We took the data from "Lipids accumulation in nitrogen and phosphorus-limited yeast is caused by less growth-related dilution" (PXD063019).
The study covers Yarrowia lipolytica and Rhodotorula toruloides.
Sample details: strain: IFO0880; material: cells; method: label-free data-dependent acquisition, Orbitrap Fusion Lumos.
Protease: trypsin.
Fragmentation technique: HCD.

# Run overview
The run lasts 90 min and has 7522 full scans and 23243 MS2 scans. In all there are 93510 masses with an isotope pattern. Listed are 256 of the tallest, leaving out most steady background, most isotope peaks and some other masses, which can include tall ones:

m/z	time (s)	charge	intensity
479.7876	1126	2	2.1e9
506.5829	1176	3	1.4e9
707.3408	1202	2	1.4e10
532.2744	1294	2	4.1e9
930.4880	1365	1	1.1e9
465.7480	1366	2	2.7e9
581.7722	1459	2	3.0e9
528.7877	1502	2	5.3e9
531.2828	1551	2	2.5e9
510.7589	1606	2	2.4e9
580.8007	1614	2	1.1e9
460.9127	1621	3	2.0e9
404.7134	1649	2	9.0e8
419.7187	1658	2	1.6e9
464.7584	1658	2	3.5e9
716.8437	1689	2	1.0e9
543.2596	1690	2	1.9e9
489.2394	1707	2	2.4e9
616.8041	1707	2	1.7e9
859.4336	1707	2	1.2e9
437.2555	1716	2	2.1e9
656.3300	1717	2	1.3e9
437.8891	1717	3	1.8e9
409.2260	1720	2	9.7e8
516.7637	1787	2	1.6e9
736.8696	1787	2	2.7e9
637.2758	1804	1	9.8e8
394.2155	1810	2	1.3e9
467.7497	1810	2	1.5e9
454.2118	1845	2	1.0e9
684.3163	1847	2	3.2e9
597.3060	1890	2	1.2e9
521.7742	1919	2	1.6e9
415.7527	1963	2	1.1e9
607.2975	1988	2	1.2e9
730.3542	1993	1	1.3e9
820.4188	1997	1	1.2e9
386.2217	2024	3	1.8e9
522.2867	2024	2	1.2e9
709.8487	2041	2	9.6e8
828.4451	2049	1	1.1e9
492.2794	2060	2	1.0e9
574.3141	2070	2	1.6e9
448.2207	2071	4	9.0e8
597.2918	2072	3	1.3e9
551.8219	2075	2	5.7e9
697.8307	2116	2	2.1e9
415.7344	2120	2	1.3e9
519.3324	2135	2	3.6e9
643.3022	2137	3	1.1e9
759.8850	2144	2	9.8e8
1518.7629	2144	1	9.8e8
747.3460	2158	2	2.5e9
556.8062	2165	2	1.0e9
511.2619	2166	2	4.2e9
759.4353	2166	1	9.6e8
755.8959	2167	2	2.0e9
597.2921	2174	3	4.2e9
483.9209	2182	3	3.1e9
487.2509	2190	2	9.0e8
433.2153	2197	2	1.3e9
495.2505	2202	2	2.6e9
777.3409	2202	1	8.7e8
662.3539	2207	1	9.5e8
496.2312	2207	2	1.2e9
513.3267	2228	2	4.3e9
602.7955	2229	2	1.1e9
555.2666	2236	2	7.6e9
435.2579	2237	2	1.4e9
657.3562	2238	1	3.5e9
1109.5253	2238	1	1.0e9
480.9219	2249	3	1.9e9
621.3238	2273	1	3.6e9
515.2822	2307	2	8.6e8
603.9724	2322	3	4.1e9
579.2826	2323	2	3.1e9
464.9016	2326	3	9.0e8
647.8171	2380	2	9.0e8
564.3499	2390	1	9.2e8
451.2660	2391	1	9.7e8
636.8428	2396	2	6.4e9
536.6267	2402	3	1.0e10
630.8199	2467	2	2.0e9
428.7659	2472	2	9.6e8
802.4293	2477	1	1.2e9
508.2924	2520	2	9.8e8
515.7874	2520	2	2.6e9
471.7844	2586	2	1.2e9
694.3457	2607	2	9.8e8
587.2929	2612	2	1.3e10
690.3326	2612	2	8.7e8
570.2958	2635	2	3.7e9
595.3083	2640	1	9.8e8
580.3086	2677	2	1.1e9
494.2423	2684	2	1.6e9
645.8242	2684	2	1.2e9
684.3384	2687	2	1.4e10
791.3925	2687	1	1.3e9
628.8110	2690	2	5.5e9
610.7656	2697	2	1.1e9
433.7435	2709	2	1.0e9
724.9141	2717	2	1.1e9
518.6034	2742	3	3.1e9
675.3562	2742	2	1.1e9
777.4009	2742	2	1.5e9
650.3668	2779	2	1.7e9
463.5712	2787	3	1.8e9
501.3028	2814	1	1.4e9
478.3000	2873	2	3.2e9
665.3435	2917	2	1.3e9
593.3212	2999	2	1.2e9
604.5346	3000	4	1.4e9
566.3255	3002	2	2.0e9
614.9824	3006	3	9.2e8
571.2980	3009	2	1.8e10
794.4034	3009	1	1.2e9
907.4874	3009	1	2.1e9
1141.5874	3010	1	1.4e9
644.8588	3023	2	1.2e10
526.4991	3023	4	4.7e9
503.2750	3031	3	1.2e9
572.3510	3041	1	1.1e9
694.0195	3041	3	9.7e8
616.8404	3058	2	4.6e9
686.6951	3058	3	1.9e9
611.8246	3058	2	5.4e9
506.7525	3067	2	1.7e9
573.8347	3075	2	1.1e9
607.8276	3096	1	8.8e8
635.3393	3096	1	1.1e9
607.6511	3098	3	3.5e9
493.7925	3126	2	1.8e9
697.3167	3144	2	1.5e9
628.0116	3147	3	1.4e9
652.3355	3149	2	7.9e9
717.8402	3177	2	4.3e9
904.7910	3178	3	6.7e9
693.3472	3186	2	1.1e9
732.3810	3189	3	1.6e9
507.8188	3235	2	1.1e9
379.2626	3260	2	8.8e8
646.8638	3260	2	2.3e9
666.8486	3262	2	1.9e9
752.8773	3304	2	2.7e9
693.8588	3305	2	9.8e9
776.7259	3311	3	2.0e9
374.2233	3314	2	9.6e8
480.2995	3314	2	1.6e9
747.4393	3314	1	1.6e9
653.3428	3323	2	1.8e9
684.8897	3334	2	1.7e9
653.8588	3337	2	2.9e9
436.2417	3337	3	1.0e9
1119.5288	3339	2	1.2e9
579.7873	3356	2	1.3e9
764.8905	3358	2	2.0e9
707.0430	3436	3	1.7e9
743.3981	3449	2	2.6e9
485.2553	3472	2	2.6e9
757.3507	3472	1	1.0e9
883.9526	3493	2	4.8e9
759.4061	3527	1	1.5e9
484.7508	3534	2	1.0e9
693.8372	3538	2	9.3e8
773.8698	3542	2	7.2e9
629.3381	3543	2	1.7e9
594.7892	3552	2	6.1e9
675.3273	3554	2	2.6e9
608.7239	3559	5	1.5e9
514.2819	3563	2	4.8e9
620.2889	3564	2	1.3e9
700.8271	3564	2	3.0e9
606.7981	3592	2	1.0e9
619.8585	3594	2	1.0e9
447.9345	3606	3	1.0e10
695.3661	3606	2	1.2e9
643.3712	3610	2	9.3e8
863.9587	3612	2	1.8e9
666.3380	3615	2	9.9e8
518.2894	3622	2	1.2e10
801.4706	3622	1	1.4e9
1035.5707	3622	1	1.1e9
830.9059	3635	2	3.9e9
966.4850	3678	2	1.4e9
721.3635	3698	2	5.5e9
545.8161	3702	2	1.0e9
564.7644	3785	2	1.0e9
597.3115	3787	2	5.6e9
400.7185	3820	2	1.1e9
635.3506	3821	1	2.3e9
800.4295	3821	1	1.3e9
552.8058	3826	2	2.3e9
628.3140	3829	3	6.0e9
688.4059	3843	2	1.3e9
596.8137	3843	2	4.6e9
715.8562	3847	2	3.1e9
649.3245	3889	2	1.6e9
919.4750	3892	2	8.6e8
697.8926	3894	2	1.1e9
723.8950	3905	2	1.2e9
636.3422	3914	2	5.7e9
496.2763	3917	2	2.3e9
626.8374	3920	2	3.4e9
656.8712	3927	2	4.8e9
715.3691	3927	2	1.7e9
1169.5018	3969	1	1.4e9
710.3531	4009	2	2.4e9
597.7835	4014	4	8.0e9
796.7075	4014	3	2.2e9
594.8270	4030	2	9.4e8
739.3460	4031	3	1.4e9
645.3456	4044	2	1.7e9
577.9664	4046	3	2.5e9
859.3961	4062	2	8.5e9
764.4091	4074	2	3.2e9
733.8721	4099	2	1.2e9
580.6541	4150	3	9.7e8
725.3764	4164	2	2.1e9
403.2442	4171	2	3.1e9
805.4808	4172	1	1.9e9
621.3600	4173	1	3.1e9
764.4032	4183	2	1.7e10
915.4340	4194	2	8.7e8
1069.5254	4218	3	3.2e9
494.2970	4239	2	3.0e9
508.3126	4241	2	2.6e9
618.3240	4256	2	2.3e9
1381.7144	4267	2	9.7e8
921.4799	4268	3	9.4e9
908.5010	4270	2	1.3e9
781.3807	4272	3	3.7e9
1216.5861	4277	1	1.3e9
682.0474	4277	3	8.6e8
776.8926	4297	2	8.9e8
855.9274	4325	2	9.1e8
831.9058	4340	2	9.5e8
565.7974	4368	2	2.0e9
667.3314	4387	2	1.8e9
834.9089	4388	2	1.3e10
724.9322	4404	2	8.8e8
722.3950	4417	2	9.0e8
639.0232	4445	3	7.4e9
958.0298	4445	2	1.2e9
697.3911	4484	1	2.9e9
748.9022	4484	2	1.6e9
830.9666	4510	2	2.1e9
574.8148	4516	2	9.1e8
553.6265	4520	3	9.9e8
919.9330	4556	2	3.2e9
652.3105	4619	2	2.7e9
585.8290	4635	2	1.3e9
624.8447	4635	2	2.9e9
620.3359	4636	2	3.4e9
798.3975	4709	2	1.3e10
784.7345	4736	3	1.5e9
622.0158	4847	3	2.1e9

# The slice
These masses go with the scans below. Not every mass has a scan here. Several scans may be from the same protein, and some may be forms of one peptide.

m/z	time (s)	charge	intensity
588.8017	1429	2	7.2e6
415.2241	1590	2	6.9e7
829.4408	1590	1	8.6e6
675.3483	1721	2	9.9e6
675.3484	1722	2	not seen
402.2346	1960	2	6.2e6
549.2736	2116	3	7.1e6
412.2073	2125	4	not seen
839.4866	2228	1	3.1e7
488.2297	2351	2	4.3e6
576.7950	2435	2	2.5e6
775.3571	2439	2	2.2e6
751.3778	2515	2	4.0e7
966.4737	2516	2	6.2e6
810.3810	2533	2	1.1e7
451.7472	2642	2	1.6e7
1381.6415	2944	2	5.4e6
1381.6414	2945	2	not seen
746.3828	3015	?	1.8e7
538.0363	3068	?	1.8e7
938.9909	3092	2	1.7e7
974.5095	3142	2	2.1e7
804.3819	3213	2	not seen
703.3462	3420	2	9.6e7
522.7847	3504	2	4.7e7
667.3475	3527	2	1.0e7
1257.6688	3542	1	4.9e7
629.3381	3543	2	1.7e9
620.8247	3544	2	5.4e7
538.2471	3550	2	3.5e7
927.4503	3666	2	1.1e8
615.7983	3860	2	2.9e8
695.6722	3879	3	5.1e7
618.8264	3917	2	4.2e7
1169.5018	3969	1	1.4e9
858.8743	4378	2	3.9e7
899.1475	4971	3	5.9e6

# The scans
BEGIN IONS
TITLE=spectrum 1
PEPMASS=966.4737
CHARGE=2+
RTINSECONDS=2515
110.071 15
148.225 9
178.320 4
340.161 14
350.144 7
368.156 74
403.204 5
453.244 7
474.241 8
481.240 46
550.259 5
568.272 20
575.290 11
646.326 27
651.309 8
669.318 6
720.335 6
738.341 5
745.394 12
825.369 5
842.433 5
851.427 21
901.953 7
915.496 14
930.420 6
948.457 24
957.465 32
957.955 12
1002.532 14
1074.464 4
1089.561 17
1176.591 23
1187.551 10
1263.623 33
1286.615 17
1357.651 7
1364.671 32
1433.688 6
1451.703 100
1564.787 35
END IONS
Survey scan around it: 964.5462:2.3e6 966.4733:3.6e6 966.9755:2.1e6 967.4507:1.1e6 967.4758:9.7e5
Likeliest peptide: [Acetyl]-STHLSTSSSSGLVATANNR (firm, 99%)
Peak identities: 403.20: y3 | 474.24: y4 | 575.29: y5 | 646.33: y6 | 745.39: y7 | 915.50: y9 | 1002.53: y10 | 1089.56: y11 | 1176.59: y12 | 1263.62: y13 | 1364.67: y14 | 1451.70: y15 | 1564.79: y16 | 851.43: y17++ | 901.95: y18++ | 368.16: b3 | 481.24: b4 | 568.27: b5 | 669.32: b6 | 930.42: b9 | 1074.46: b11 | 1187.55: b12 | 1286.62: b13 | 1357.65: b14 | 1433.69: y15-H2O | 350.14: b3-H2O | 550.26: b5-H2O | 651.31: b6-H2O | 738.34: b7-H2O | 825.37: b8-H2O | 340.16: a3 | 453.24: a4 | 957.47: parent-H2O++ | 957.96: parent-NH3++ | 110.07: immonium H

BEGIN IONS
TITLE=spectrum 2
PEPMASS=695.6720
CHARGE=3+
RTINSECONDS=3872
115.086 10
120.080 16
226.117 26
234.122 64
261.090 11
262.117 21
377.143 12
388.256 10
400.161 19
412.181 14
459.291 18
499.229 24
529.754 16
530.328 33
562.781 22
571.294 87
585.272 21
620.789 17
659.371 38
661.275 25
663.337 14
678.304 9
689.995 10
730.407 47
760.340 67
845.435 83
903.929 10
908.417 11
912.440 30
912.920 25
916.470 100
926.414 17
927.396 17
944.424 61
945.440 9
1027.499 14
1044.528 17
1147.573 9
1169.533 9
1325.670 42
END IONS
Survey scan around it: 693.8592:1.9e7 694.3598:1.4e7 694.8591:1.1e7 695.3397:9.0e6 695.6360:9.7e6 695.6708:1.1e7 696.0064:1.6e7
Likeliest peptide: NFDFHVPSPQADAEAAQLK (firm, 99%)
Peak identities: 388.26: y3 | 459.29: y4 | 530.33: y5 | 659.37: y6 | 730.41: y7 | 845.44: y8 | 916.47: y9 | 1044.53: y10 | 571.29: y11++ | 1325.67: y13 | 663.34: y13++ | 912.44: y17++ | 262.12: b2 | 377.14: b3 | 661.28: b5 | 760.34: b6 | 944.42: b8 | 1169.53: b10 | 585.27: b10++ | 620.79: b11++ | 678.30: b12++ | 1027.50: y10-NH3 | 562.78: y11-NH3++ | 903.93: y17-NH3++ | 926.41: b8-H2O | 927.40: b8-NH3 | 234.12: a2 | 690.00: parent-NH3+++ | 226.12: internal-PQ | 400.16: internal-DFH | 412.18: internal-PQAD | 499.23: internal-DFHV | 120.08: immonium F

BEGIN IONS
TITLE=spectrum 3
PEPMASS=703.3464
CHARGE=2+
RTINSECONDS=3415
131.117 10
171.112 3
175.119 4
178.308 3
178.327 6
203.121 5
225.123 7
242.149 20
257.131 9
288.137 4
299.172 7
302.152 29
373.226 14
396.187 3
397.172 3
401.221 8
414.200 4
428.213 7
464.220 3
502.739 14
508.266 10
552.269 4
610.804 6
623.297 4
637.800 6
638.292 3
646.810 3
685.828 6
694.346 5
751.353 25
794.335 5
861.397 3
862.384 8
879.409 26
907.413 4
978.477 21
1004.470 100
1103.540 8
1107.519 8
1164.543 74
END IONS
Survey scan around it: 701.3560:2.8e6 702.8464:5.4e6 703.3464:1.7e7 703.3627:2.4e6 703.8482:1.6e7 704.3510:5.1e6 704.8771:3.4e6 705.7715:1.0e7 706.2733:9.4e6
Likeliest peptide: LQGEVQGADFWR (firm, 99%)
Peak identities: 175.12: y1 | 508.27: y3 | 623.30: y4 | 751.35: y6 | 879.41: y7 | 978.48: y8 | 1107.52: y9 | 1164.54: y10 | 646.81: y11++ | 242.15: b2 | 299.17: b3 | 428.21: b4 | 861.40: y7-H2O | 862.38: y7-NH3 | 637.80: y11-H2O++ | 638.29: y11-NH3++ | 225.12: b2-NH3 | 694.35: parent-H2O++ | 414.20: internal-QGEV
Looks chimeric with: LGMVPLNSEGMEK (2+, m/z 702.85): 171.11: b2 | 302.15: b3 | 401.22: b4 | 464.22: y4 | 794.34: y7 | 907.41: y8 | 1004.47: y9 | 1103.54: y10

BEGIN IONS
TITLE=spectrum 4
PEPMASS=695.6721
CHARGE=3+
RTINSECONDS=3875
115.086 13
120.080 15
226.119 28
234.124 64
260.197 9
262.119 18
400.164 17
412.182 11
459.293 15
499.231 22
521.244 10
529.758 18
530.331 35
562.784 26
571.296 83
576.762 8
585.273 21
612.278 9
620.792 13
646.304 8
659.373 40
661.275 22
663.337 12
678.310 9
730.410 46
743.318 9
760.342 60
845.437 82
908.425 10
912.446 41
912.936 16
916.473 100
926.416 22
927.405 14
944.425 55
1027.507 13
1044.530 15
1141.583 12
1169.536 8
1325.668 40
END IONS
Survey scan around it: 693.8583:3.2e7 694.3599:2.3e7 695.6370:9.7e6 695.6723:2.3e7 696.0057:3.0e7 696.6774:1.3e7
Same precursor as scan 2 and at about the same time. Recurring here: that scan's y7, y8, y9, y10, y11++, y13, y13++ and y17++.
Likeliest peptide: NFDFHVPSPQADAEAAQLK (firm, 99%)
Peak identities: 260.20: y2 | 459.29: y4 | 530.33: y5 | 659.37: y6 | 730.41: y7 | 845.44: y8 | 916.47: y9 | 1044.53: y10 | 1141.58: y11 | 571.30: y11++ | 1325.67: y13 | 663.34: y13++ | 912.45: y17++ | 262.12: b2 | 661.28: b5 | 760.34: b6 | 944.43: b8 | 521.24: b9++ | 1169.54: b10 | 585.27: b10++ | 620.79: b11++ | 678.31: b12++ | 1027.51: y10-NH3 | 562.78: y11-NH3++ | 743.32: b6-NH3 | 926.42: b8-H2O | 927.41: b8-NH3 | 576.76: b10-NH3++ | 612.28: b11-NH3++ | 234.12: a2 | 226.12: internal-PQ | 400.16: internal-DFH | 412.18: internal-PQAD | 499.23: internal-DFHV | 120.08: immonium F

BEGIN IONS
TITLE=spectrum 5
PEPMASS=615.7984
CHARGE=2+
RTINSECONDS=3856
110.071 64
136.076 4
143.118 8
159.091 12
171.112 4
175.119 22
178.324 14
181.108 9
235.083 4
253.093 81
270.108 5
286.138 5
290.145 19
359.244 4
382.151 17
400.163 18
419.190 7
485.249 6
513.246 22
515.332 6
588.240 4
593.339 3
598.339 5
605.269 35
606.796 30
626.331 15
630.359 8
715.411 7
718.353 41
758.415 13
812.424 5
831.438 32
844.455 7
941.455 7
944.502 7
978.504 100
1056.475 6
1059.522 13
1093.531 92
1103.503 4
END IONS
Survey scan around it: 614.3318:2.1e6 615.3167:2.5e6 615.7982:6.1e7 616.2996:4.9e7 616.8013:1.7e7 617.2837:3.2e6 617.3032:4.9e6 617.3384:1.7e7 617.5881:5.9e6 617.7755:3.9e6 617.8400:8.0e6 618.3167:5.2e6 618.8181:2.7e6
Likeliest peptide: HDFLIWEDR (firm, 99%)
Peak identities: 175.12: y1 | 290.15: y2 | 419.19: y3 | 605.27: y4 | 718.35: y5 | 831.44: y6 | 978.50: y7 | 1093.53: y8 | 253.09: b2 | 400.16: b3 | 513.25: b4 | 626.33: b5 | 941.46: b7 | 1056.48: b8 | 588.24: y4-NH3 | 235.08: b2-H2O | 382.15: b3-H2O | 485.25: a4 | 598.34: a5 | 606.80: parent-H2O++ | 110.07: immonium H | 159.09: immonium W

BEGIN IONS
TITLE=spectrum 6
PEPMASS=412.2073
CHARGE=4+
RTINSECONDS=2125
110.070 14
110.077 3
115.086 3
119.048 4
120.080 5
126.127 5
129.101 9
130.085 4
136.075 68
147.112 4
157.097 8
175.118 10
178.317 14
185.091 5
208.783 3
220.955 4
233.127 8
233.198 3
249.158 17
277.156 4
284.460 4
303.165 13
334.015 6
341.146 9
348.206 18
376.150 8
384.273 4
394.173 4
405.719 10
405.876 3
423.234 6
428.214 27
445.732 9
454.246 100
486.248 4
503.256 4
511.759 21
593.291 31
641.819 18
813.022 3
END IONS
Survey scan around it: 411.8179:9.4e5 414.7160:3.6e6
Likeliest peptide: YLSPYDPDRIHNR (firm, 99%)
Peak identities: 175.12: y1 | 348.21: y5++ | 405.72: y6++ | 454.25: y7++ | 303.17: y7+++ | 511.76: y8++ | 593.29: y9++ | 641.82: y10++ | 428.21: y10+++ | 277.16: b2 | 445.73: y7-NH3++ | 249.16: a2 | 157.10: internal-SP-CO | 185.09: internal-SP | 376.15: internal-PYD | 110.07: immonium H | 136.08: immonium Y

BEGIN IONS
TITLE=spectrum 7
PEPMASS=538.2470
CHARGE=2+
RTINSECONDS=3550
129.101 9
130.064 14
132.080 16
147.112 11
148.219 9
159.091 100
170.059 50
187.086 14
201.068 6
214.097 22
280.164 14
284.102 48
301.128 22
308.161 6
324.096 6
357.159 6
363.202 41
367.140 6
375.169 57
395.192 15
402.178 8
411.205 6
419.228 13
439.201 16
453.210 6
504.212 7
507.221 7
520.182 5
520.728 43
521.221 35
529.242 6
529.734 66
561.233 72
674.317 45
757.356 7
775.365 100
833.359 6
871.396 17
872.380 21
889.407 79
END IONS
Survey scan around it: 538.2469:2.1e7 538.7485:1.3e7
Likeliest peptide: none found

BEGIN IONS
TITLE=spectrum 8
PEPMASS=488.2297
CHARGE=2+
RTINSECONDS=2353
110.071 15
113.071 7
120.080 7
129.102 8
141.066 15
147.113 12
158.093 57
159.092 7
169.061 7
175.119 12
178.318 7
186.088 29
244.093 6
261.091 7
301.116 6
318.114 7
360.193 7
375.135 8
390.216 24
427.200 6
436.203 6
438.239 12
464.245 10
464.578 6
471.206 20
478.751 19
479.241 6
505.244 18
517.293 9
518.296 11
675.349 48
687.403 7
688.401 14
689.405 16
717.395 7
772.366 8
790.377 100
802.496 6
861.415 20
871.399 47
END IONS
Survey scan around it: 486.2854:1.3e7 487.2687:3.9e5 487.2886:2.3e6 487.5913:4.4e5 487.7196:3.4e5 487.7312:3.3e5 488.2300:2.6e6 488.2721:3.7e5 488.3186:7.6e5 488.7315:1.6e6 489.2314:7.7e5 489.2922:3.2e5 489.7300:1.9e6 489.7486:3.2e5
Likeliest peptide: NADGLDGWK (firm, 99%)
Peak identities: 147.11: y1 | 390.22: y3 | 505.24: y4 | 675.35: y6 | 790.38: y7 | 861.42: y8 | 186.09: b2 | 301.12: b3 | 129.10: y1-H2O | 772.37: y7-H2O | 169.06: b2-NH3 | 158.09: a2 | 244.09: internal-ADG | 159.09: immonium W

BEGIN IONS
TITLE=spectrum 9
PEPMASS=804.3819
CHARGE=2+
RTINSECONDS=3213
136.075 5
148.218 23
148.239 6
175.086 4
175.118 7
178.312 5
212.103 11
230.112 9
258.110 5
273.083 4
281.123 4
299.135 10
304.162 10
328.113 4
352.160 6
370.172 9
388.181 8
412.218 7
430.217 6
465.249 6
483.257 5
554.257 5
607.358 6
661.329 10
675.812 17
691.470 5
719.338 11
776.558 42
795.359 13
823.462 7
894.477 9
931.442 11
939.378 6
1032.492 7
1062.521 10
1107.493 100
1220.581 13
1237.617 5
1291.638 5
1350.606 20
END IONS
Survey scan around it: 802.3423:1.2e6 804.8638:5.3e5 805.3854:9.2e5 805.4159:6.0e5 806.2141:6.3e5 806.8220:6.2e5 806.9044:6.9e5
Likeliest peptide: ASASALPAYDELDER (good, 90%)
Peak identities: 175.12: y1 | 304.16: y2 | 1107.49: y9 | 554.26: y9++ | 1220.58: y10 | 1291.64: y11 | 230.11: b3 | 388.18: b5 | 212.10: b3-H2O | 299.14: b4-H2O | 370.17: b5-H2O | 483.26: b6-H2O | 136.08: immonium Y

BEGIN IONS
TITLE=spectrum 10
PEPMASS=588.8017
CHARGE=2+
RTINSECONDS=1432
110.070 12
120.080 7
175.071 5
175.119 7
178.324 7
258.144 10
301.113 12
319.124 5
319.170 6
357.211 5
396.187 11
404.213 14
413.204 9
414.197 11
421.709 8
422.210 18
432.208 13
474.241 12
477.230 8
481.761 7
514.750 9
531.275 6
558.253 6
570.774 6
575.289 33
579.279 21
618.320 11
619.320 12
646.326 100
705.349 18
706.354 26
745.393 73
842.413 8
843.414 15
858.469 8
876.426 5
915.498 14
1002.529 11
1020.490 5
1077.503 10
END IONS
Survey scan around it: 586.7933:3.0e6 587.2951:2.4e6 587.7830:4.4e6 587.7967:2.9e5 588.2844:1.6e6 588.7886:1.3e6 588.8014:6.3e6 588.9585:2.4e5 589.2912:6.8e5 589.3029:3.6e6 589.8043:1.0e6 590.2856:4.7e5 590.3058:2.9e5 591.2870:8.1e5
Relative to scan 1, this peptide measures about 755.34 Da lighter. The peaks in common include that scan's y4, y5, y6, y7, y9 and y10. Shifted by that mass: that scan's b9 to 175.07 (b2 here), b11 to 319.12 (b4 here), b12 to 432.21 (b5 here), b13 to 531.28 (b6 here).
Likeliest peptide: SSSGLVATANNR (firm, 99%)
Peak identities: 175.12: y1 | 474.24: y4 | 575.29: y5 | 646.33: y6 | 745.39: y7 | 858.47: y8 | 915.50: y9 | 1002.53: y10 | 175.07: b2 | 319.12: b4 | 432.21: b5 | 531.28: b6 | 301.11: b4-H2O | 414.20: b5-H2O | 404.21: a5 | 258.14: internal-SGL | 357.21: internal-SGLV

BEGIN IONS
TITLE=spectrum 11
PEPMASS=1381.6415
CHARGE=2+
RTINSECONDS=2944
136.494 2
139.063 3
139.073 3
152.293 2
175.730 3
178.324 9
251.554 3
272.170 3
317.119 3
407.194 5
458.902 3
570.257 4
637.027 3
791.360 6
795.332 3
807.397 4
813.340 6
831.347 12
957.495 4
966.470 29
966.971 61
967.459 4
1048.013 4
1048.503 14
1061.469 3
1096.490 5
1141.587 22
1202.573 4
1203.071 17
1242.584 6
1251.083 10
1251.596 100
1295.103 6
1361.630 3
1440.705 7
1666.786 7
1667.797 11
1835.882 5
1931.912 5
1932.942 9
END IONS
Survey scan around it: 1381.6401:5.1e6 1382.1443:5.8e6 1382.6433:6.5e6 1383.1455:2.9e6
Likeliest peptide: SSSPPPDYPPAPEPSDPSPAVESTTPR (good, 90%)
Peak identities: 272.17: y2 | 957.50: y9 | 1141.59: y11 | 1440.71: y14 | 1666.79: y16 | 1931.91: y19 | 966.47: y19++ | 1048.01: y20++ | 1202.57: y23++ | 1251.08: y24++ | 831.35: b8 | 1096.49: b11 | 1242.58: y24-NH3++ | 813.34: b8-H2O | 407.19: internal-PPPD | 570.26: internal-PPPDY | 966.97: y19++ iso1 | 1667.80: y16 iso1

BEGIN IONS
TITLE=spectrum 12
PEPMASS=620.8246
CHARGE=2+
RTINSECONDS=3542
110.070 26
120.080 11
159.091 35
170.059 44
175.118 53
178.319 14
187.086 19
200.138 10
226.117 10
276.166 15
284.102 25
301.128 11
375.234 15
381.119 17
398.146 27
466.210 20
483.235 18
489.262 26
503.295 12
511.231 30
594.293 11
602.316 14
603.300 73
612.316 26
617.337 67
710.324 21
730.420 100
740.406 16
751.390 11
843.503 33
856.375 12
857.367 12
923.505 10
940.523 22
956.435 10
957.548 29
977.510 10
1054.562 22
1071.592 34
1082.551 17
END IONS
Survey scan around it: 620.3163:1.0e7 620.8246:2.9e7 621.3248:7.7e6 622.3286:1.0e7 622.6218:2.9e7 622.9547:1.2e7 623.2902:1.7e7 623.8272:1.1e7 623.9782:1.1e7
Likeliest peptide: WNN[Ammonia-loss]ILNQVTR (fair, 75%)
Peak identities: 175.12: y1 | 276.17: y2 | 375.23: y3 | 503.30: y4 | 617.34: y5 | 730.42: y6 | 843.50: y7 | 940.52: y8 | 1054.56: y9 | 301.13: b2 | 398.15: b3 | 511.23: b4 | 284.10: b2-NH3 | 381.12: b3-NH3 | 483.24: a4 | 612.32: parent-NH3++ | 159.09: immonium W

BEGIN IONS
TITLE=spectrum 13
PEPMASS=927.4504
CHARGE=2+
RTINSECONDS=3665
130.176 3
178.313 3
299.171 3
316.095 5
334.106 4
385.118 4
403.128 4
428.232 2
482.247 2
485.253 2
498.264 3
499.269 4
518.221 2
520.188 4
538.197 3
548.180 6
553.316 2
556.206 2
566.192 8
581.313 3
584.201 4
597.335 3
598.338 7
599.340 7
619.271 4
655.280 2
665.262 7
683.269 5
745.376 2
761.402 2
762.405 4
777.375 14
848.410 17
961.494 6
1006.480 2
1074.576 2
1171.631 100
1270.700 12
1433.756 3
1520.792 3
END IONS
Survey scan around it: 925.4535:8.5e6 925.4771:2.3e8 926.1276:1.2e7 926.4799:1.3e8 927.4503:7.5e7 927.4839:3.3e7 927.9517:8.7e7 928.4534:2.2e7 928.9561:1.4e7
Likeliest peptide: EGM[Oxidation]SYVPLIAPSTSTER (firm, 99%)
Peak identities: 777.38: y7 | 848.41: y8 | 961.49: y9 | 1074.58: y10 | 1171.63: y11 | 1270.70: y12 | 1433.76: y13 | 1520.79: y14 | 334.11: b3 | 584.20: b5 | 683.27: b6 | 1006.48: b9 | 316.10: b3-H2O | 403.13: b4-H2O | 566.19: b5-H2O | 619.27: b6-CH4SO | 665.26: b6-H2O | 556.21: a5

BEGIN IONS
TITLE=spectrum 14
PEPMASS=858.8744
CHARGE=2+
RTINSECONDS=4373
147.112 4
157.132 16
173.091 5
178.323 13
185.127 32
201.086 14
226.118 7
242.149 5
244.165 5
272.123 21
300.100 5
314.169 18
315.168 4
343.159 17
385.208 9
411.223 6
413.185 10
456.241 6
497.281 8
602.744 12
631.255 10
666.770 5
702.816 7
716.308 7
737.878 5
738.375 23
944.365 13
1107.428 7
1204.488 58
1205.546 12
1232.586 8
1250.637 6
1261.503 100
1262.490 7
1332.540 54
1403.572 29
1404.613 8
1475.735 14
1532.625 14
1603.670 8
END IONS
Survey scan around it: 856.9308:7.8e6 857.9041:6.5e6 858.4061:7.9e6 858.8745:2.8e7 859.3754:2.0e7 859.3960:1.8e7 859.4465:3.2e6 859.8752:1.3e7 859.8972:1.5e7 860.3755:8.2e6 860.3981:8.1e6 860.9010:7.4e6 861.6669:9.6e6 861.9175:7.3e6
Likeliest peptide: IAEAAGPYC[Nethylmaleimide]C[Nethylmaleimide]C[Nethylmaleimide]IK (firm, 99%)
Peak identities: 147.11: y1 | 716.31: y4 | 944.37: y5 | 1107.43: y6 | 1204.49: y7 | 602.74: y7++ | 1261.50: y8 | 631.26: y8++ | 1332.54: y9 | 666.77: y9++ | 1403.57: y10 | 1532.63: y11 | 1603.67: y12 | 185.13: b2 | 314.17: b3 | 385.21: b4 | 456.24: b5 | 157.13: a2 | 173.09: internal-AE-CO | 201.09: internal-AE | 226.12: internal-AGP | 272.12: internal-AEA | 343.16: internal-AEAA

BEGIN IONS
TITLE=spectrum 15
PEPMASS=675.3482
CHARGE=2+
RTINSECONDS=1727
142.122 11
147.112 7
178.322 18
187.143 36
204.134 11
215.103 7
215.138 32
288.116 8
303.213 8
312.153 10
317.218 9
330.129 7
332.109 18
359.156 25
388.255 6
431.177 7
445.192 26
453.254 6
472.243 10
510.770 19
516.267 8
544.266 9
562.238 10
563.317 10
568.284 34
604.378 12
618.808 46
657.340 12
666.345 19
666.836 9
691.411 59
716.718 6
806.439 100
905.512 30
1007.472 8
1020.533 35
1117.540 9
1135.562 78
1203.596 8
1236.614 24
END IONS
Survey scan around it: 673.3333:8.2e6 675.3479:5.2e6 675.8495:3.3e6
Likeliest peptide: LTDDVDSSTLRK (firm, 99%)
Peak identities: 147.11: y1 | 303.21: y2 | 604.38: y5 | 691.41: y6 | 806.44: y7 | 905.51: y8 | 453.25: y8++ | 1020.53: y9 | 510.77: y9++ | 1135.56: y10 | 568.28: y10++ | 1236.61: y11 | 618.81: y11++ | 215.14: b2 | 445.19: b4 | 544.27: b5 | 1203.60: b11 | 1117.54: y10-H2O | 312.15: b3-H2O | 187.14: a2 | 516.27: a5 | 666.35: parent-H2O++ | 666.84: parent-NH3++ | 215.10: internal-DV | 330.13: internal-DDV | 332.11: internal-TDD | 431.18: internal-TDDV

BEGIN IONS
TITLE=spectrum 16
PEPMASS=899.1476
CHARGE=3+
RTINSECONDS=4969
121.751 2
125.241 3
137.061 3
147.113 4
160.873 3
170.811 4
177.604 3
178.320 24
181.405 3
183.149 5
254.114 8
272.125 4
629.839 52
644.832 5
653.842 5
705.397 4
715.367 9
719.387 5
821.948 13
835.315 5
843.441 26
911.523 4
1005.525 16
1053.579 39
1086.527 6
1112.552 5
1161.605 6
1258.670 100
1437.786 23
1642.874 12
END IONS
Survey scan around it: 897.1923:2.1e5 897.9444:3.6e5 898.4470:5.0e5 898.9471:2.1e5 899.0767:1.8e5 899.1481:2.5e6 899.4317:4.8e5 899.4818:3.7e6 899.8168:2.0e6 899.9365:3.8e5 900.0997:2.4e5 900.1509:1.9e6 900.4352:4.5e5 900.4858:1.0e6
Likeliest peptide: KPDNFLQPLPSSLPGVTQNLSSLDK (good, 90%)
Peak identities: 147.11: y1 | 1005.53: y9 | 1161.61: y11 | 1258.67: y12 | 629.84: y12++ | 1642.87: y16 | 821.95: y16++ | 843.44: b7 | 1053.58: b9 | 1437.79: b13 | 719.39: b13++ | 653.84: b12-H2O++ | 254.11: internal-PSS-H2O | 272.13: internal-PSS

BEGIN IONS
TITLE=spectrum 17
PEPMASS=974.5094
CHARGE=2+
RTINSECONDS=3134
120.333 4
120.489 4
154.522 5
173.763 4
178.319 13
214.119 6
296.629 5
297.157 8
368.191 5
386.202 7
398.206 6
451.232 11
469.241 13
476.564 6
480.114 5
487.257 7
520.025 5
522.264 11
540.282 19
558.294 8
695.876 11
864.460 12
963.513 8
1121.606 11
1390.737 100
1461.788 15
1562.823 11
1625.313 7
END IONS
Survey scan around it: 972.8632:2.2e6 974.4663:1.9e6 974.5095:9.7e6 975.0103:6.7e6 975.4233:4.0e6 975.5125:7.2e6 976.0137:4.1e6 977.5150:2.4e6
Likeliest peptide: AAATATAPTASAVGAQATAFAK (good, 90%)
Peak identities: 864.46: y9 | 963.51: y10 | 1121.61: y12 | 1390.74: y15 | 695.88: y15++ | 1461.79: y16 | 1562.82: y17 | 214.12: b3 | 386.20: b5 | 487.26: b6 | 558.29: b7 | 297.16: b4-H2O | 368.19: b5-H2O | 469.24: b6-H2O | 540.28: b7-H2O

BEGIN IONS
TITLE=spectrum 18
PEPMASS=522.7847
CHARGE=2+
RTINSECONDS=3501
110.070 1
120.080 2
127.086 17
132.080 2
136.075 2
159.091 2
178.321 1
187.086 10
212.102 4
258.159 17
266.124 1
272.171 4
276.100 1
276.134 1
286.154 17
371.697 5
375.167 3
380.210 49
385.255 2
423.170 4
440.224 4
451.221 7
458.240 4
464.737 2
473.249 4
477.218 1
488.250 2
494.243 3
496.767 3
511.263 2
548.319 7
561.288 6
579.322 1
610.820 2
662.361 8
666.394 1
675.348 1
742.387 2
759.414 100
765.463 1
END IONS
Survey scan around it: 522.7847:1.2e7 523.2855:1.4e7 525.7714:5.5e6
Likeliest peptide: VWPNYLPR (firm, 99%)
Peak identities: 272.17: y2 | 385.26: y3 | 548.32: y4 | 662.36: y5 | 759.41: y6 | 380.21: y6++ | 473.25: y7++ | 286.15: b2 | 742.39: y6-NH3 | 371.70: y6-NH3++ | 464.74: y7-NH3++ | 258.16: a2 | 212.10: internal-PN | 375.17: internal-PNY | 488.25: internal-PNYL | 136.08: immonium Y | 159.09: immonium W

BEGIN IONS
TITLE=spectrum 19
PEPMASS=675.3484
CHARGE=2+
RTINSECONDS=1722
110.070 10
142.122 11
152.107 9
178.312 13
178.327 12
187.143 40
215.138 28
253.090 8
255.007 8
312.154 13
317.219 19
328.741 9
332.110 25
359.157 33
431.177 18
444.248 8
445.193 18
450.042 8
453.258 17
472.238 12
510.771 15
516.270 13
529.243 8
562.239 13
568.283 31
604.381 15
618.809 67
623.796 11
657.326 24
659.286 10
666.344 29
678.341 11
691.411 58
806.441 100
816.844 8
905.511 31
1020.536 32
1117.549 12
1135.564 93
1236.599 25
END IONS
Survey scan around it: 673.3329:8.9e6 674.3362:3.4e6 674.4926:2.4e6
The same precursor as scan 15 and at about the same time. Shared peaks include that scan's y8, y8++, y9, y9++, y10, y10++, y11 and y11++.
Likeliest peptide: LTDDVDSSTLRK (firm, 99%)
Peak identities: 604.38: y5 | 691.41: y6 | 806.44: y7 | 905.51: y8 | 453.26: y8++ | 1020.54: y9 | 510.77: y9++ | 1135.56: y10 | 568.28: y10++ | 1236.60: y11 | 618.81: y11++ | 215.14: b2 | 445.19: b4 | 659.29: b6 | 444.25: y8-H2O++ | 1117.55: y10-H2O | 312.15: b3-H2O | 187.14: a2 | 666.34: parent-H2O++ | 332.11: internal-TDD | 431.18: internal-TDDV

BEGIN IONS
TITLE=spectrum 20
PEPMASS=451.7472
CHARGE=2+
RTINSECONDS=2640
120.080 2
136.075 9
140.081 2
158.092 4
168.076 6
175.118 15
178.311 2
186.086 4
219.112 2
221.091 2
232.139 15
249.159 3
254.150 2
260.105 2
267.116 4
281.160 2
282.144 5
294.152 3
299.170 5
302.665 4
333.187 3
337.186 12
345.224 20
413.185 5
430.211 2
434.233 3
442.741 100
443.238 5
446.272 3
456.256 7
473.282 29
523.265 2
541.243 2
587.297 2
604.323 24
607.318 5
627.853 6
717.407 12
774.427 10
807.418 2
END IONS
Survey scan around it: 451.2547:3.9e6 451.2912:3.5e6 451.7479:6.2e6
Likeliest peptide: QGLMQLGR (firm, 99%)
Peak identities: 175.12: y1 | 232.14: y2 | 345.22: y3 | 473.28: y4 | 604.32: y5 | 302.67: y5++ | 717.41: y6 | 774.43: y7 | 186.09: b2 | 299.17: b3 | 430.21: b4 | 456.26: y4-NH3 | 587.30: y5-NH3 | 294.15: y5-NH3++ | 168.08: b2-H2O | 281.16: b3-H2O | 282.14: b3-NH3 | 413.19: b4-NH3 | 541.24: b5-NH3 | 158.09: a2 | 442.74: parent-H2O++ | 443.24: parent-NH3++ | 260.11: internal-MQ

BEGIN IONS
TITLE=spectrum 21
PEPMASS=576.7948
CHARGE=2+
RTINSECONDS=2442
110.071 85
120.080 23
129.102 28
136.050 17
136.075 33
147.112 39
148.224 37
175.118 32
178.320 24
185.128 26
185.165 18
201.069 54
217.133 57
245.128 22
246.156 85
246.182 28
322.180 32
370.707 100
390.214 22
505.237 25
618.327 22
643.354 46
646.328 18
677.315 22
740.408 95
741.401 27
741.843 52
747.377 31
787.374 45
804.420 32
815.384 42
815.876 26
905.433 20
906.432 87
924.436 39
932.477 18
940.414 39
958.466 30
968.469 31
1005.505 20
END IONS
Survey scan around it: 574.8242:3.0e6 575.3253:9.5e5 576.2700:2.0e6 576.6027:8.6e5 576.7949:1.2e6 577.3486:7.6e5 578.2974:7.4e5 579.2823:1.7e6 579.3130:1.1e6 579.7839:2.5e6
Likeliest peptide: IAC[Nethylmaleimide]PPGTVNR (fair, 75%)
Peak identities: 175.12: y1 | 643.35: y6 | 322.18: y6++ | 740.41: y7 | 370.71: y7++ | 968.47: y8 | 185.13: b2

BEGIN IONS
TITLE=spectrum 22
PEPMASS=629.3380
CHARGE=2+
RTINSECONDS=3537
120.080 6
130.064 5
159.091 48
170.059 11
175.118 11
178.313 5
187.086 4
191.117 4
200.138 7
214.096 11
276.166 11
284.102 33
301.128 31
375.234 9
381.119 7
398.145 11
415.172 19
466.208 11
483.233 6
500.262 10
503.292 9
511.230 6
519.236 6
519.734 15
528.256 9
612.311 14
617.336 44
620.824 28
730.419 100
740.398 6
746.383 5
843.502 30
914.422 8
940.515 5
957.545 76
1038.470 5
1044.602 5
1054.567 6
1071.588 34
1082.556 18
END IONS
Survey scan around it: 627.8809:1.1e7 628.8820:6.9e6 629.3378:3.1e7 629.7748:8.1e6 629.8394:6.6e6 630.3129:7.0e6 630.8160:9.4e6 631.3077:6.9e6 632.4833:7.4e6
Likeliest peptide: WNNILNQVTR (firm, 99%)
Peak identities: 175.12: y1 | 276.17: y2 | 375.23: y3 | 503.29: y4 | 617.34: y5 | 730.42: y6 | 843.50: y7 | 957.55: y8 | 1071.59: y9 | 301.13: b2 | 415.17: b3 | 528.26: b4 | 940.52: y8-NH3 | 1054.57: y9-NH3 | 284.10: b2-NH3 | 398.15: b3-NH3 | 511.23: b4-NH3 | 500.26: a4 | 620.82: parent-NH3++ | 159.09: immonium W

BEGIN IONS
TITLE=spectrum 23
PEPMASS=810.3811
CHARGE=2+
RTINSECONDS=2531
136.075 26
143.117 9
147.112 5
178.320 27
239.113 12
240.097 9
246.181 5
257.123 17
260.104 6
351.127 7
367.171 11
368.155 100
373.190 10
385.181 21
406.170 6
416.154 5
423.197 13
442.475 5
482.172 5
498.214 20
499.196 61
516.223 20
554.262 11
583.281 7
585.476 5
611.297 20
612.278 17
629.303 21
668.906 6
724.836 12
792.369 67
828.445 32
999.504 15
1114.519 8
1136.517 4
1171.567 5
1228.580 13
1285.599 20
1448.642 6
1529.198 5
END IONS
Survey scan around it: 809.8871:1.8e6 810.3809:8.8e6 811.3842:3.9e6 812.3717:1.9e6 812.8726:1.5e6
Likeliest peptide: GIYGGGDGNPNEEIVK selected as M+1 (good, 90%)
Peak identities: 147.11: y1 | 246.18: y2 | 828.45: y7 | 999.50: y9 | 1171.57: y11 | 1228.58: y12 | 1285.60: y13 | 724.84: y14++ | 373.19: b4-H2O | 143.12: a2 | 136.08: immonium Y

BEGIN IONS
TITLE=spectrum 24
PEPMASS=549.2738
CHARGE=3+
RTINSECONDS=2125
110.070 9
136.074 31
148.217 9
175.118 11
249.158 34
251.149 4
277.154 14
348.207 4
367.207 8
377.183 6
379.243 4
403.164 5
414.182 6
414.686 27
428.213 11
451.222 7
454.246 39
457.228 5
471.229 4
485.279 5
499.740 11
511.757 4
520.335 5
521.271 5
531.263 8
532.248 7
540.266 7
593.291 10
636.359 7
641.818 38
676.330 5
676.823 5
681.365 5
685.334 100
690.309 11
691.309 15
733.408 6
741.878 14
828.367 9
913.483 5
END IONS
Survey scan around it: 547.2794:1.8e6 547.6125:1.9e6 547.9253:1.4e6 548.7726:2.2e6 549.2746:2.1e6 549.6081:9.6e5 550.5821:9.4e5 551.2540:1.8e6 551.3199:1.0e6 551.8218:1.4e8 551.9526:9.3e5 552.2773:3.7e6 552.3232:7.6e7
The same neutral mass as scan 6, at another charge and at about the same time. Recurring here: that scan's b2, y1, y5++, y7++, y8++, y9++, y10++ and y10+++.
Likeliest peptide: YLSPYDPDRIHNR (firm, 99%)
Peak identities: 175.12: y1 | 348.21: y5++ | 454.25: y7++ | 511.76: y8++ | 593.29: y9++ | 641.82: y10++ | 428.21: y10+++ | 685.33: y11++ | 457.23: y11+++ | 741.88: y12++ | 277.15: b2 | 676.33: y11-H2O++ | 676.82: y11-NH3++ | 249.16: a2 | 251.15: internal-IH | 110.07: immonium H | 136.07: immonium Y

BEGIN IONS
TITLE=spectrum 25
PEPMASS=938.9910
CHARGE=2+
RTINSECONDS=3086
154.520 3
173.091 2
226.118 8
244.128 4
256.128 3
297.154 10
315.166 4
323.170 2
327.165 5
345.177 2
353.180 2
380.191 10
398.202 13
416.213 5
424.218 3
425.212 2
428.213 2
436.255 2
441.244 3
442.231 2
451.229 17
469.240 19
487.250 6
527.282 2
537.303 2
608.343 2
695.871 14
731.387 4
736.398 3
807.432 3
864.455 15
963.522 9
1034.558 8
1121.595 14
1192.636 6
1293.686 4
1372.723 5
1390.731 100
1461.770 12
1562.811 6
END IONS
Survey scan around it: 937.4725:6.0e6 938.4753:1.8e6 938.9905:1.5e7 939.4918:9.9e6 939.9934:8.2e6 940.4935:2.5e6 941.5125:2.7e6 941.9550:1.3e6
Compared with scan 17, this peptide measures about 71.04 Da lighter. Recurring here: scan 17's y9, y10, y12, y15, y15++, y16 and y17. Moved by the same mass: scan 17's b5 to 315.17 (b4 here), b6 to 416.21 (b5 here), b7 to 487.25 (b6 here).
Likeliest peptide: AATATAPTASAVGAQATAFAK (firm, 99%)
Peak identities: 436.26: y4 | 537.30: y5 | 608.34: y6 | 736.40: y7 | 807.43: y8 | 864.46: y9 | 963.52: y10 | 1034.56: y11 | 1121.60: y12 | 1192.64: y13 | 1293.69: y14 | 1390.73: y15 | 695.87: y15++ | 1461.77: y16 | 731.39: y16++ | 1562.81: y17 | 244.13: b3 | 315.17: b4 | 416.21: b5 | 487.25: b6 | 1372.72: y15-H2O | 226.12: b3-H2O | 297.15: b4-H2O | 398.20: b5-H2O | 469.24: b6-H2O | 173.09: internal-AT | 345.18: internal-ATAT | 428.21: internal-PTASA | 527.28: internal-PTASAV

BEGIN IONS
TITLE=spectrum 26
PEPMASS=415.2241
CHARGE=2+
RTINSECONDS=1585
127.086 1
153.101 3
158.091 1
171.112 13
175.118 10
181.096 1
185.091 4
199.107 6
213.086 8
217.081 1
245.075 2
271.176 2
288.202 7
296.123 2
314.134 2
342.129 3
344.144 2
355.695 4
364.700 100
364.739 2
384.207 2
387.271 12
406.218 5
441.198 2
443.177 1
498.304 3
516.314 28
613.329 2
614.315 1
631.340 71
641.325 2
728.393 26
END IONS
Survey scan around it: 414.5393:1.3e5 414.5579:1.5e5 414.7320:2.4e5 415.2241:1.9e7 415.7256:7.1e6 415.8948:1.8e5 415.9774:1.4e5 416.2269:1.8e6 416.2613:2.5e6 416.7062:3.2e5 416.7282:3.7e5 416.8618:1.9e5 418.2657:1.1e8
Likeliest peptide: TPDEVIR (firm, 99%)
Peak identities: 175.12: y1 | 288.20: y2 | 387.27: y3 | 516.31: y4 | 631.34: y5 | 728.39: y6 | 364.70: y6++ | 199.11: b2 | 314.13: b3 | 443.18: b4 | 158.09: y1-NH3 | 271.18: y2-NH3 | 498.30: y4-H2O | 613.33: y5-H2O | 614.32: y5-NH3 | 355.70: y6-H2O++ | 181.10: b2-H2O | 296.12: b3-H2O | 171.11: a2 | 406.22: parent-H2O++ | 185.09: internal-PD-CO | 213.09: internal-PD | 217.08: internal-DE-CO | 245.08: internal-DE | 342.13: internal-PDE | 344.14: internal-DEV | 441.20: internal-PDEV

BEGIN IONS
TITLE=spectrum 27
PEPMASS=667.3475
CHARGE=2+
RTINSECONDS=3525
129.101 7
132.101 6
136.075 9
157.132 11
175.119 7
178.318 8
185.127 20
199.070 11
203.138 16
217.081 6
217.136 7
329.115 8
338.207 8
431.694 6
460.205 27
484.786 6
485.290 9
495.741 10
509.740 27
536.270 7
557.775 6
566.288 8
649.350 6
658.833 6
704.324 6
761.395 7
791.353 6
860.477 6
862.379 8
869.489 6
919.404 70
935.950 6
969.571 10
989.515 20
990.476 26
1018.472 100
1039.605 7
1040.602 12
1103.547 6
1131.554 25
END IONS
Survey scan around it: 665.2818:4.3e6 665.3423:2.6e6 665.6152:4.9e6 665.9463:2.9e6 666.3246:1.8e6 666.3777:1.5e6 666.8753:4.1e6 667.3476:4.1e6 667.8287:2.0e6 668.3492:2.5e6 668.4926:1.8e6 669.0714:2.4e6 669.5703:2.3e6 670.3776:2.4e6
Likeliest peptide: RGTSMGNSAGVLAL (firm, 99%)
Peak identities: 132.10: y1 | 203.14: y2 | 791.35: b8 | 862.38: b9 | 431.69: b9++ | 919.40: b10 | 460.21: b10++ | 1018.47: b11 | 509.74: b11++ | 1131.55: b12 | 566.29: b12++ | 185.13: y2-H2O | 1103.55: y12-NH3 | 557.78: b12-NH3++ | 990.48: a11 | 658.83: parent-NH3++

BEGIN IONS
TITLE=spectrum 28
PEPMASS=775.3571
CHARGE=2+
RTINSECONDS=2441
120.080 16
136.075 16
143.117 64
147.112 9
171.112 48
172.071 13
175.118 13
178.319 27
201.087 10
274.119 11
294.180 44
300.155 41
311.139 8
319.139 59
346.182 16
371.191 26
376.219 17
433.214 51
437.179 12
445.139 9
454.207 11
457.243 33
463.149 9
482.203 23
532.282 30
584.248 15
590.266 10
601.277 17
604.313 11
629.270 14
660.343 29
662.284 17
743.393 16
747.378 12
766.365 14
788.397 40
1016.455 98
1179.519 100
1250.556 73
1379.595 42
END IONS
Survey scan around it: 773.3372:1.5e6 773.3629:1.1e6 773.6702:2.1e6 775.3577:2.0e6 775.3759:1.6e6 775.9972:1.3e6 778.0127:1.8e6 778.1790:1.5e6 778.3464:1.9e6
Likeliest peptide: AVEAYC[Nethylmaleimide]QQVSGNR (firm, 99%)
Peak identities: 175.12: y1 | 346.18: y3 | 433.21: y4 | 532.28: y5 | 660.34: y6 | 788.40: y7 | 1016.46: y8 | 1179.52: y9 | 590.27: y9++ | 1250.56: y10 | 1379.60: y11 | 171.11: b2 | 300.16: b3 | 371.19: b4 | 143.12: a2 | 172.07: internal-GN | 201.09: internal-EA | 584.25: internal-C[Nethylmaleimide]QQV | 136.08: immonium Y

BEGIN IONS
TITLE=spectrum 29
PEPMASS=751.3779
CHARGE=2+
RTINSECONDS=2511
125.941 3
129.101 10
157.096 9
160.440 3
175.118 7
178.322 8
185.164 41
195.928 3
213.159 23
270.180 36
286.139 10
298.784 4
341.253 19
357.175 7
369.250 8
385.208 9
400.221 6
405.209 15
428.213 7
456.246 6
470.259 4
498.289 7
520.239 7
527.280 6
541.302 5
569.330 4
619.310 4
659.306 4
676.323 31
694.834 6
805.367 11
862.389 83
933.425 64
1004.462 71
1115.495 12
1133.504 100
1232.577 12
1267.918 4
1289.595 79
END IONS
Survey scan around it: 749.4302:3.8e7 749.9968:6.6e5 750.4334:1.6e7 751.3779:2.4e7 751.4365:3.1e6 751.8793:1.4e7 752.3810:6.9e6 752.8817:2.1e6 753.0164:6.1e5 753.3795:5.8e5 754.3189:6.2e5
Likeliest peptide: IVGVEAAGEGVDTER (firm, 99%)
Peak identities: 175.12: y1 | 405.21: y3 | 520.24: y4 | 619.31: y5 | 676.32: y6 | 805.37: y7 | 862.39: y8 | 933.43: y9 | 1004.46: y10 | 1133.50: y11 | 1232.58: y12 | 1289.60: y13 | 694.83: y14++ | 213.16: b2 | 270.18: b3 | 369.25: b4 | 498.29: b5 | 569.33: b6 | 659.31: y6-NH3 | 1115.50: y11-H2O | 185.16: a2 | 341.25: a4 | 129.10: internal-VG-CO | 157.10: internal-VG | 286.14: internal-GVE | 357.18: internal-GVEA | 385.21: internal-VGVE

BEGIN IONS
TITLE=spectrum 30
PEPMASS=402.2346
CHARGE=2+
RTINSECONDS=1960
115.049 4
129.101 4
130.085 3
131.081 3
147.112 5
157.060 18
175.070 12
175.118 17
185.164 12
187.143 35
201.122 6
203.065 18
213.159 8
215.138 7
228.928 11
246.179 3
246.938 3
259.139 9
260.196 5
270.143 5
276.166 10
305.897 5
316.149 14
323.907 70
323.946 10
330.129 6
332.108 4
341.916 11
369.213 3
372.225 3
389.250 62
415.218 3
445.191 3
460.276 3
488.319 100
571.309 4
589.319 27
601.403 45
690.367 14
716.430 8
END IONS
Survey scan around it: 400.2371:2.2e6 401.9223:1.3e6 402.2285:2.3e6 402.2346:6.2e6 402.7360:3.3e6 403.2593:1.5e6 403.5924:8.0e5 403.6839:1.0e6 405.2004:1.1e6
Likeliest peptide: SDIVITR (good, 95%)
Peak identities: 175.12: y1 | 276.17: y2 | 389.25: y3 | 488.32: y4 | 601.40: y5 | 716.43: y6 | 203.07: b2 | 316.15: b3 | 415.22: b4 | 259.14: y2-NH3 | 372.23: y3-NH3 | 175.07: a2 | 185.16: internal-IV-CO | 187.14: internal-IT-CO | 213.16: internal-IV | 215.14: internal-IT

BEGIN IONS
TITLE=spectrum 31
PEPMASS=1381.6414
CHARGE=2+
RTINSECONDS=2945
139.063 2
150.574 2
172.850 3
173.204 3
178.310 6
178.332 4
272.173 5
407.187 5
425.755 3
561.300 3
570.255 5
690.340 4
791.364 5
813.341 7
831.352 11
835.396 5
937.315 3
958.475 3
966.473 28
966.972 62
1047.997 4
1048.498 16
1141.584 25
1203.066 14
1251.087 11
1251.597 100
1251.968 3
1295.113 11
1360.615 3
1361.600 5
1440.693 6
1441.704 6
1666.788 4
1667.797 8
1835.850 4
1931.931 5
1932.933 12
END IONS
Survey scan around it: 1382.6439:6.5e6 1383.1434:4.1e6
The same precursor as scan 11 and at about the same time. Shared peaks include scan 11's y2, y11, y14, y16, y19, y19++, y20++ and y24++.
Likeliest peptide: SSSPPPDYPPAPEPSDPSPAVESTTPR (good, 90%)
Peak identities: 272.17: y2 | 561.30: y5 | 690.34: y6 | 1141.58: y11 | 1440.69: y14 | 1666.79: y16 | 1931.93: y19 | 966.47: y19++ | 1048.00: y20++ | 1251.09: y24++ | 831.35: b8 | 813.34: b8-H2O | 570.26: internal-PPPDY | 966.97: y19++ iso1 | 1441.70: y14 iso1 | 1932.93: y19 iso1

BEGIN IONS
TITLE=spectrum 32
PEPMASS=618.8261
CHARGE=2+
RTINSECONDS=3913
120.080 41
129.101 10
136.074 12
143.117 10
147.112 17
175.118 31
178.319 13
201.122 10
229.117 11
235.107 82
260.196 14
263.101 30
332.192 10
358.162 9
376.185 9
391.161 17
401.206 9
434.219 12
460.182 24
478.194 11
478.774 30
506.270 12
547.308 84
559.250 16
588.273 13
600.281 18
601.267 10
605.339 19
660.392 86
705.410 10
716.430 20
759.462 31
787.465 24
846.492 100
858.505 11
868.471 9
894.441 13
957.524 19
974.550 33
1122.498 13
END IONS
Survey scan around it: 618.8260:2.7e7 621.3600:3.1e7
Likeliest peptide: DFQSVIGTEIK (firm, 99%)
Peak identities: 147.11: y1 | 260.20: y2 | 547.31: y5 | 660.39: y6 | 759.46: y7 | 846.49: y8 | 974.55: y9 | 263.10: b2 | 391.16: b3 | 478.19: b4 | 129.10: y1-H2O | 957.52: y9-NH3 | 478.77: y9-H2O++ | 460.18: b4-H2O | 559.25: b5-H2O | 235.11: a2 | 120.08: immonium F

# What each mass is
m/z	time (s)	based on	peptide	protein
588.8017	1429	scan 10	SSSGLVATANNR	BY PROTMAP: gi|472583864|gb|EMS21480.1| Ras GTPase-activating protein [Rhodosporidium toruloides NP11] gi|647403649|emb|CDR49740.1| RHTO0S31e00562g1_1 [Rhodosporidium toruloides] (A0A0K3CRN1)
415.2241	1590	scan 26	TPDEVIR	Orotidine 5'-phosphate decarboxylase (A0A0K3C9F3)
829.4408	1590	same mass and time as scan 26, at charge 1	TPDEVIR	Orotidine 5'-phosphate decarboxylase (A0A0K3C9F3)
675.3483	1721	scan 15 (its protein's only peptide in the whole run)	LTDDVDSSTLRK	Proteophosphoglycan ppg4 (A0A0K3CUC3) (rests on one peptide)
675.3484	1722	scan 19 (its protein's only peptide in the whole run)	LTDDVDSSTLRK	Proteophosphoglycan ppg4 (A0A0K3CUC3) (rests on one peptide)
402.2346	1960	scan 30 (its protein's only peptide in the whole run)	SDIVITR	BY PROTMAP: gi|472586802|gb|EMS24321.1| BRCT domain protein Brc1 [Rhodosporidium toruloides NP11] gi|647398214|emb|CDR41900.1| RHTO0S06e07624g1_1 [Rhodosporidium toruloides] (A0A0K3CBA2) (rests on one peptide)
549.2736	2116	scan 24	YLSPYDPDRIHNR	TBC domain protein, Rab GTPase activator (A0A511KQ98)
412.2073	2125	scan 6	YLSPYDPDRIHNR	TBC domain protein, Rab GTPase activator (A0A511KQ98)
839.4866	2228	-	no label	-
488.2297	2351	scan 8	NADGLDGWK	a variant or close relative of TBC domain protein, Rab GTPase activator (A0A511KQ98)
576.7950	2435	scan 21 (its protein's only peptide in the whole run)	IAC[Nethylmaleimide]PPGTVNR (uncertain)	RHTO0S02e07558g1_1 (A0A061ANB1), if the peptide is right (rests on one peptide)
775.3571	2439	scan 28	AVEAYC[Nethylmaleimide]QQVSGNR	Tryptophan synthase (A0A0K3C7V9)
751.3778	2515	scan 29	IVGVEAAGEGVDTER	Tryptophan synthase (A0A0K3C7V9)
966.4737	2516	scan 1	[Acetyl]-STHLSTSSSSGLVATANNR	BY PROTMAP: gi|472583864|gb|EMS21480.1| Ras GTPase-activating protein [Rhodosporidium toruloides NP11] gi|647403649|emb|CDR49740.1| RHTO0S31e00562g1_1 [Rhodosporidium toruloides] (A0A0K3CRN1)
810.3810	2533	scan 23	GIYGGGDGNPNEEIVK selected as M+1	Orotidine 5'-phosphate decarboxylase (A0A0K3C9F3)
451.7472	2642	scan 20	QGLMQLGR	Tafazzin family protein (A0A2T0A3H4)
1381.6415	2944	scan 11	SSSPPPDYPPAPEPSDPSPAVESTTPR	BY PROTMAP: gi|472588549|gb|EMS26021.1| DUF726 domain protein [Rhodosporidium toruloides NP11] gi|647396338|emb|CDR38427.1| RHTO0S03e09406g1_1 [Rhodosporidium toruloides] (A0A0K3C703)
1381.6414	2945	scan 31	SSSPPPDYPPAPEPSDPSPAVESTTPR	BY PROTMAP: gi|472588549|gb|EMS26021.1| DUF726 domain protein [Rhodosporidium toruloides NP11] gi|647396338|emb|CDR38427.1| RHTO0S03e09406g1_1 [Rhodosporidium toruloides] (A0A0K3C703)
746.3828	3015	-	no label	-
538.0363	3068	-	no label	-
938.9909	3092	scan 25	AATATAPTASAVGAQATAFAK	Mitochondrial import inner membrane translocase subunit TIM23 (A0A0K3C7Q2)
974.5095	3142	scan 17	AAATATAPTASAVGAQATAFAK	Mitochondrial import inner membrane translocase subunit TIM23 (A0A0K3C7Q2)
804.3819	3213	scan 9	ASASALPAYDELDER	BY PROTMAP: gi|472588549|gb|EMS26021.1| DUF726 domain protein [Rhodosporidium toruloides NP11] gi|647396338|emb|CDR38427.1| RHTO0S03e09406g1_1 [Rhodosporidium toruloides] (A0A0K3C703)
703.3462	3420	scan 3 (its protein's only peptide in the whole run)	LQGEVQGADFWR	RHTO0S02e10022g1_1 (A0A061AQP9) (rests on one peptide)
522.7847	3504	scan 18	VWPNYLPR	Tafazzin family protein (A0A2T0A3H4)
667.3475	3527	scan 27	RGTSMGNSAGVLAL	Mitochondrial import inner membrane translocase subunit TIM23 (A0A0K3C7Q2)
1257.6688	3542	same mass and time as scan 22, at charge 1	WNNILNQVTR	Mitochondrial import inner membrane translocase subunit TIM23 (A0A0K3C7Q2)
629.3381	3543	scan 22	WNNILNQVTR	Mitochondrial import inner membrane translocase subunit TIM23 (A0A0K3C7Q2)
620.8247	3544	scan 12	WNN[Ammonia-loss]ILNQVTR (uncertain)	Mitochondrial import inner membrane translocase subunit TIM23 (A0A0K3C7Q2), if the peptide is right
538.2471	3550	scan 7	no label	-
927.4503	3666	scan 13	EGM[Oxidation]SYVPLIAPSTSTER	Tryptophan synthase (A0A0K3C7V9)
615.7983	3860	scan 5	HDFLIWEDR	Orotidine 5'-phosphate decarboxylase (A0A0K3C9F3)
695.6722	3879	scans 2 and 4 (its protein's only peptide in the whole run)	NFDFHVPSPQADAEAAQLK	ribonuclease Z (A0A2T0A267) (rests on one peptide)
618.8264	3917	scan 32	DFQSVIGTEIK	Tryptophan synthase (A0A0K3C7V9)
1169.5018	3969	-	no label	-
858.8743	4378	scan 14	IAEAAGPYC[Nethylmaleimide]C[Nethylmaleimide]C[Nethylmaleimide]IK	Orotidine 5'-phosphate decarboxylase (A0A0K3C9F3)
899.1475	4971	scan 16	KPDNFLQPLPSSLPGVTQNLSSLDK	BY PROTMAP: gi|472588549|gb|EMS26021.1| DUF726 domain protein [Rhodosporidium toruloides NP11] gi|647396338|emb|CDR38427.1| RHTO0S03e09406g1_1 [Rhodosporidium toruloides] (A0A0K3C703)

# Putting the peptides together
- Scans 1 and 10: 2 peptides of BY PROTMAP: gi|472583864|gb|EMS21480.1| Ras GTPase-activating protein [Rhodosporidium toruloides NP11] gi|647403649|emb|CDR49740.1| RHTO0S31e00562g1_1 [Rhodosporidium toruloides] (FGENESH: predicted gene_16.47, A0A0K3CRN1). These scans cover residues 2-20 of its 771 residues.
- Scans 5, 14, 23 and 26: 4 peptides of Orotidine 5'-phosphate decarboxylase (FGENESH: predicted gene_2.190, A0A0K3C9F3). These scans cover residues 50-62, 86-94, 227-233 and 245-260 of its 279 residues.
- Scans 6, 8 and 24: 2 peptides of TBC domain protein, Rab GTPase activator (Rt10032_c18g6112, A0A511KQ98) or of its close relatives.
- Scans 9, 11, 16 and 31: 3 peptides of BY PROTMAP: gi|472588549|gb|EMS26021.1| DUF726 domain protein [Rhodosporidium toruloides NP11] gi|647396338|emb|CDR38427.1| RHTO0S03e09406g1_1 [Rhodosporidium toruloides] (FGENESH: predicted gene_1.484, A0A0K3C703). These scans cover residues 369-435 of its 1231 residues.
- Scans 13, 28, 29 and 32: 4 peptides of Tryptophan synthase (FGENESH: predicted gene_1.799, A0A0K3C7V9). These scans cover residues 147-163, 257-269, 496-506 and 545-559 of its 704 residues.
- Scans 17, 22, 25 and 27: 4 peptides of Mitochondrial import inner membrane translocase subunit TIM23 (FGENESH: predicted gene_1.719, A0A0K3C7Q2). These scans cover residues 137-158 and 188-211 of its 275 residues. Scan 12 may belong here too.
- Scans 18 and 20: 2 peptides of Tafazzin family protein (AAT19DRAFT_16474, A0A2T0A3H4). These scans cover residues 195-202 and 267-274 of its 290 residues.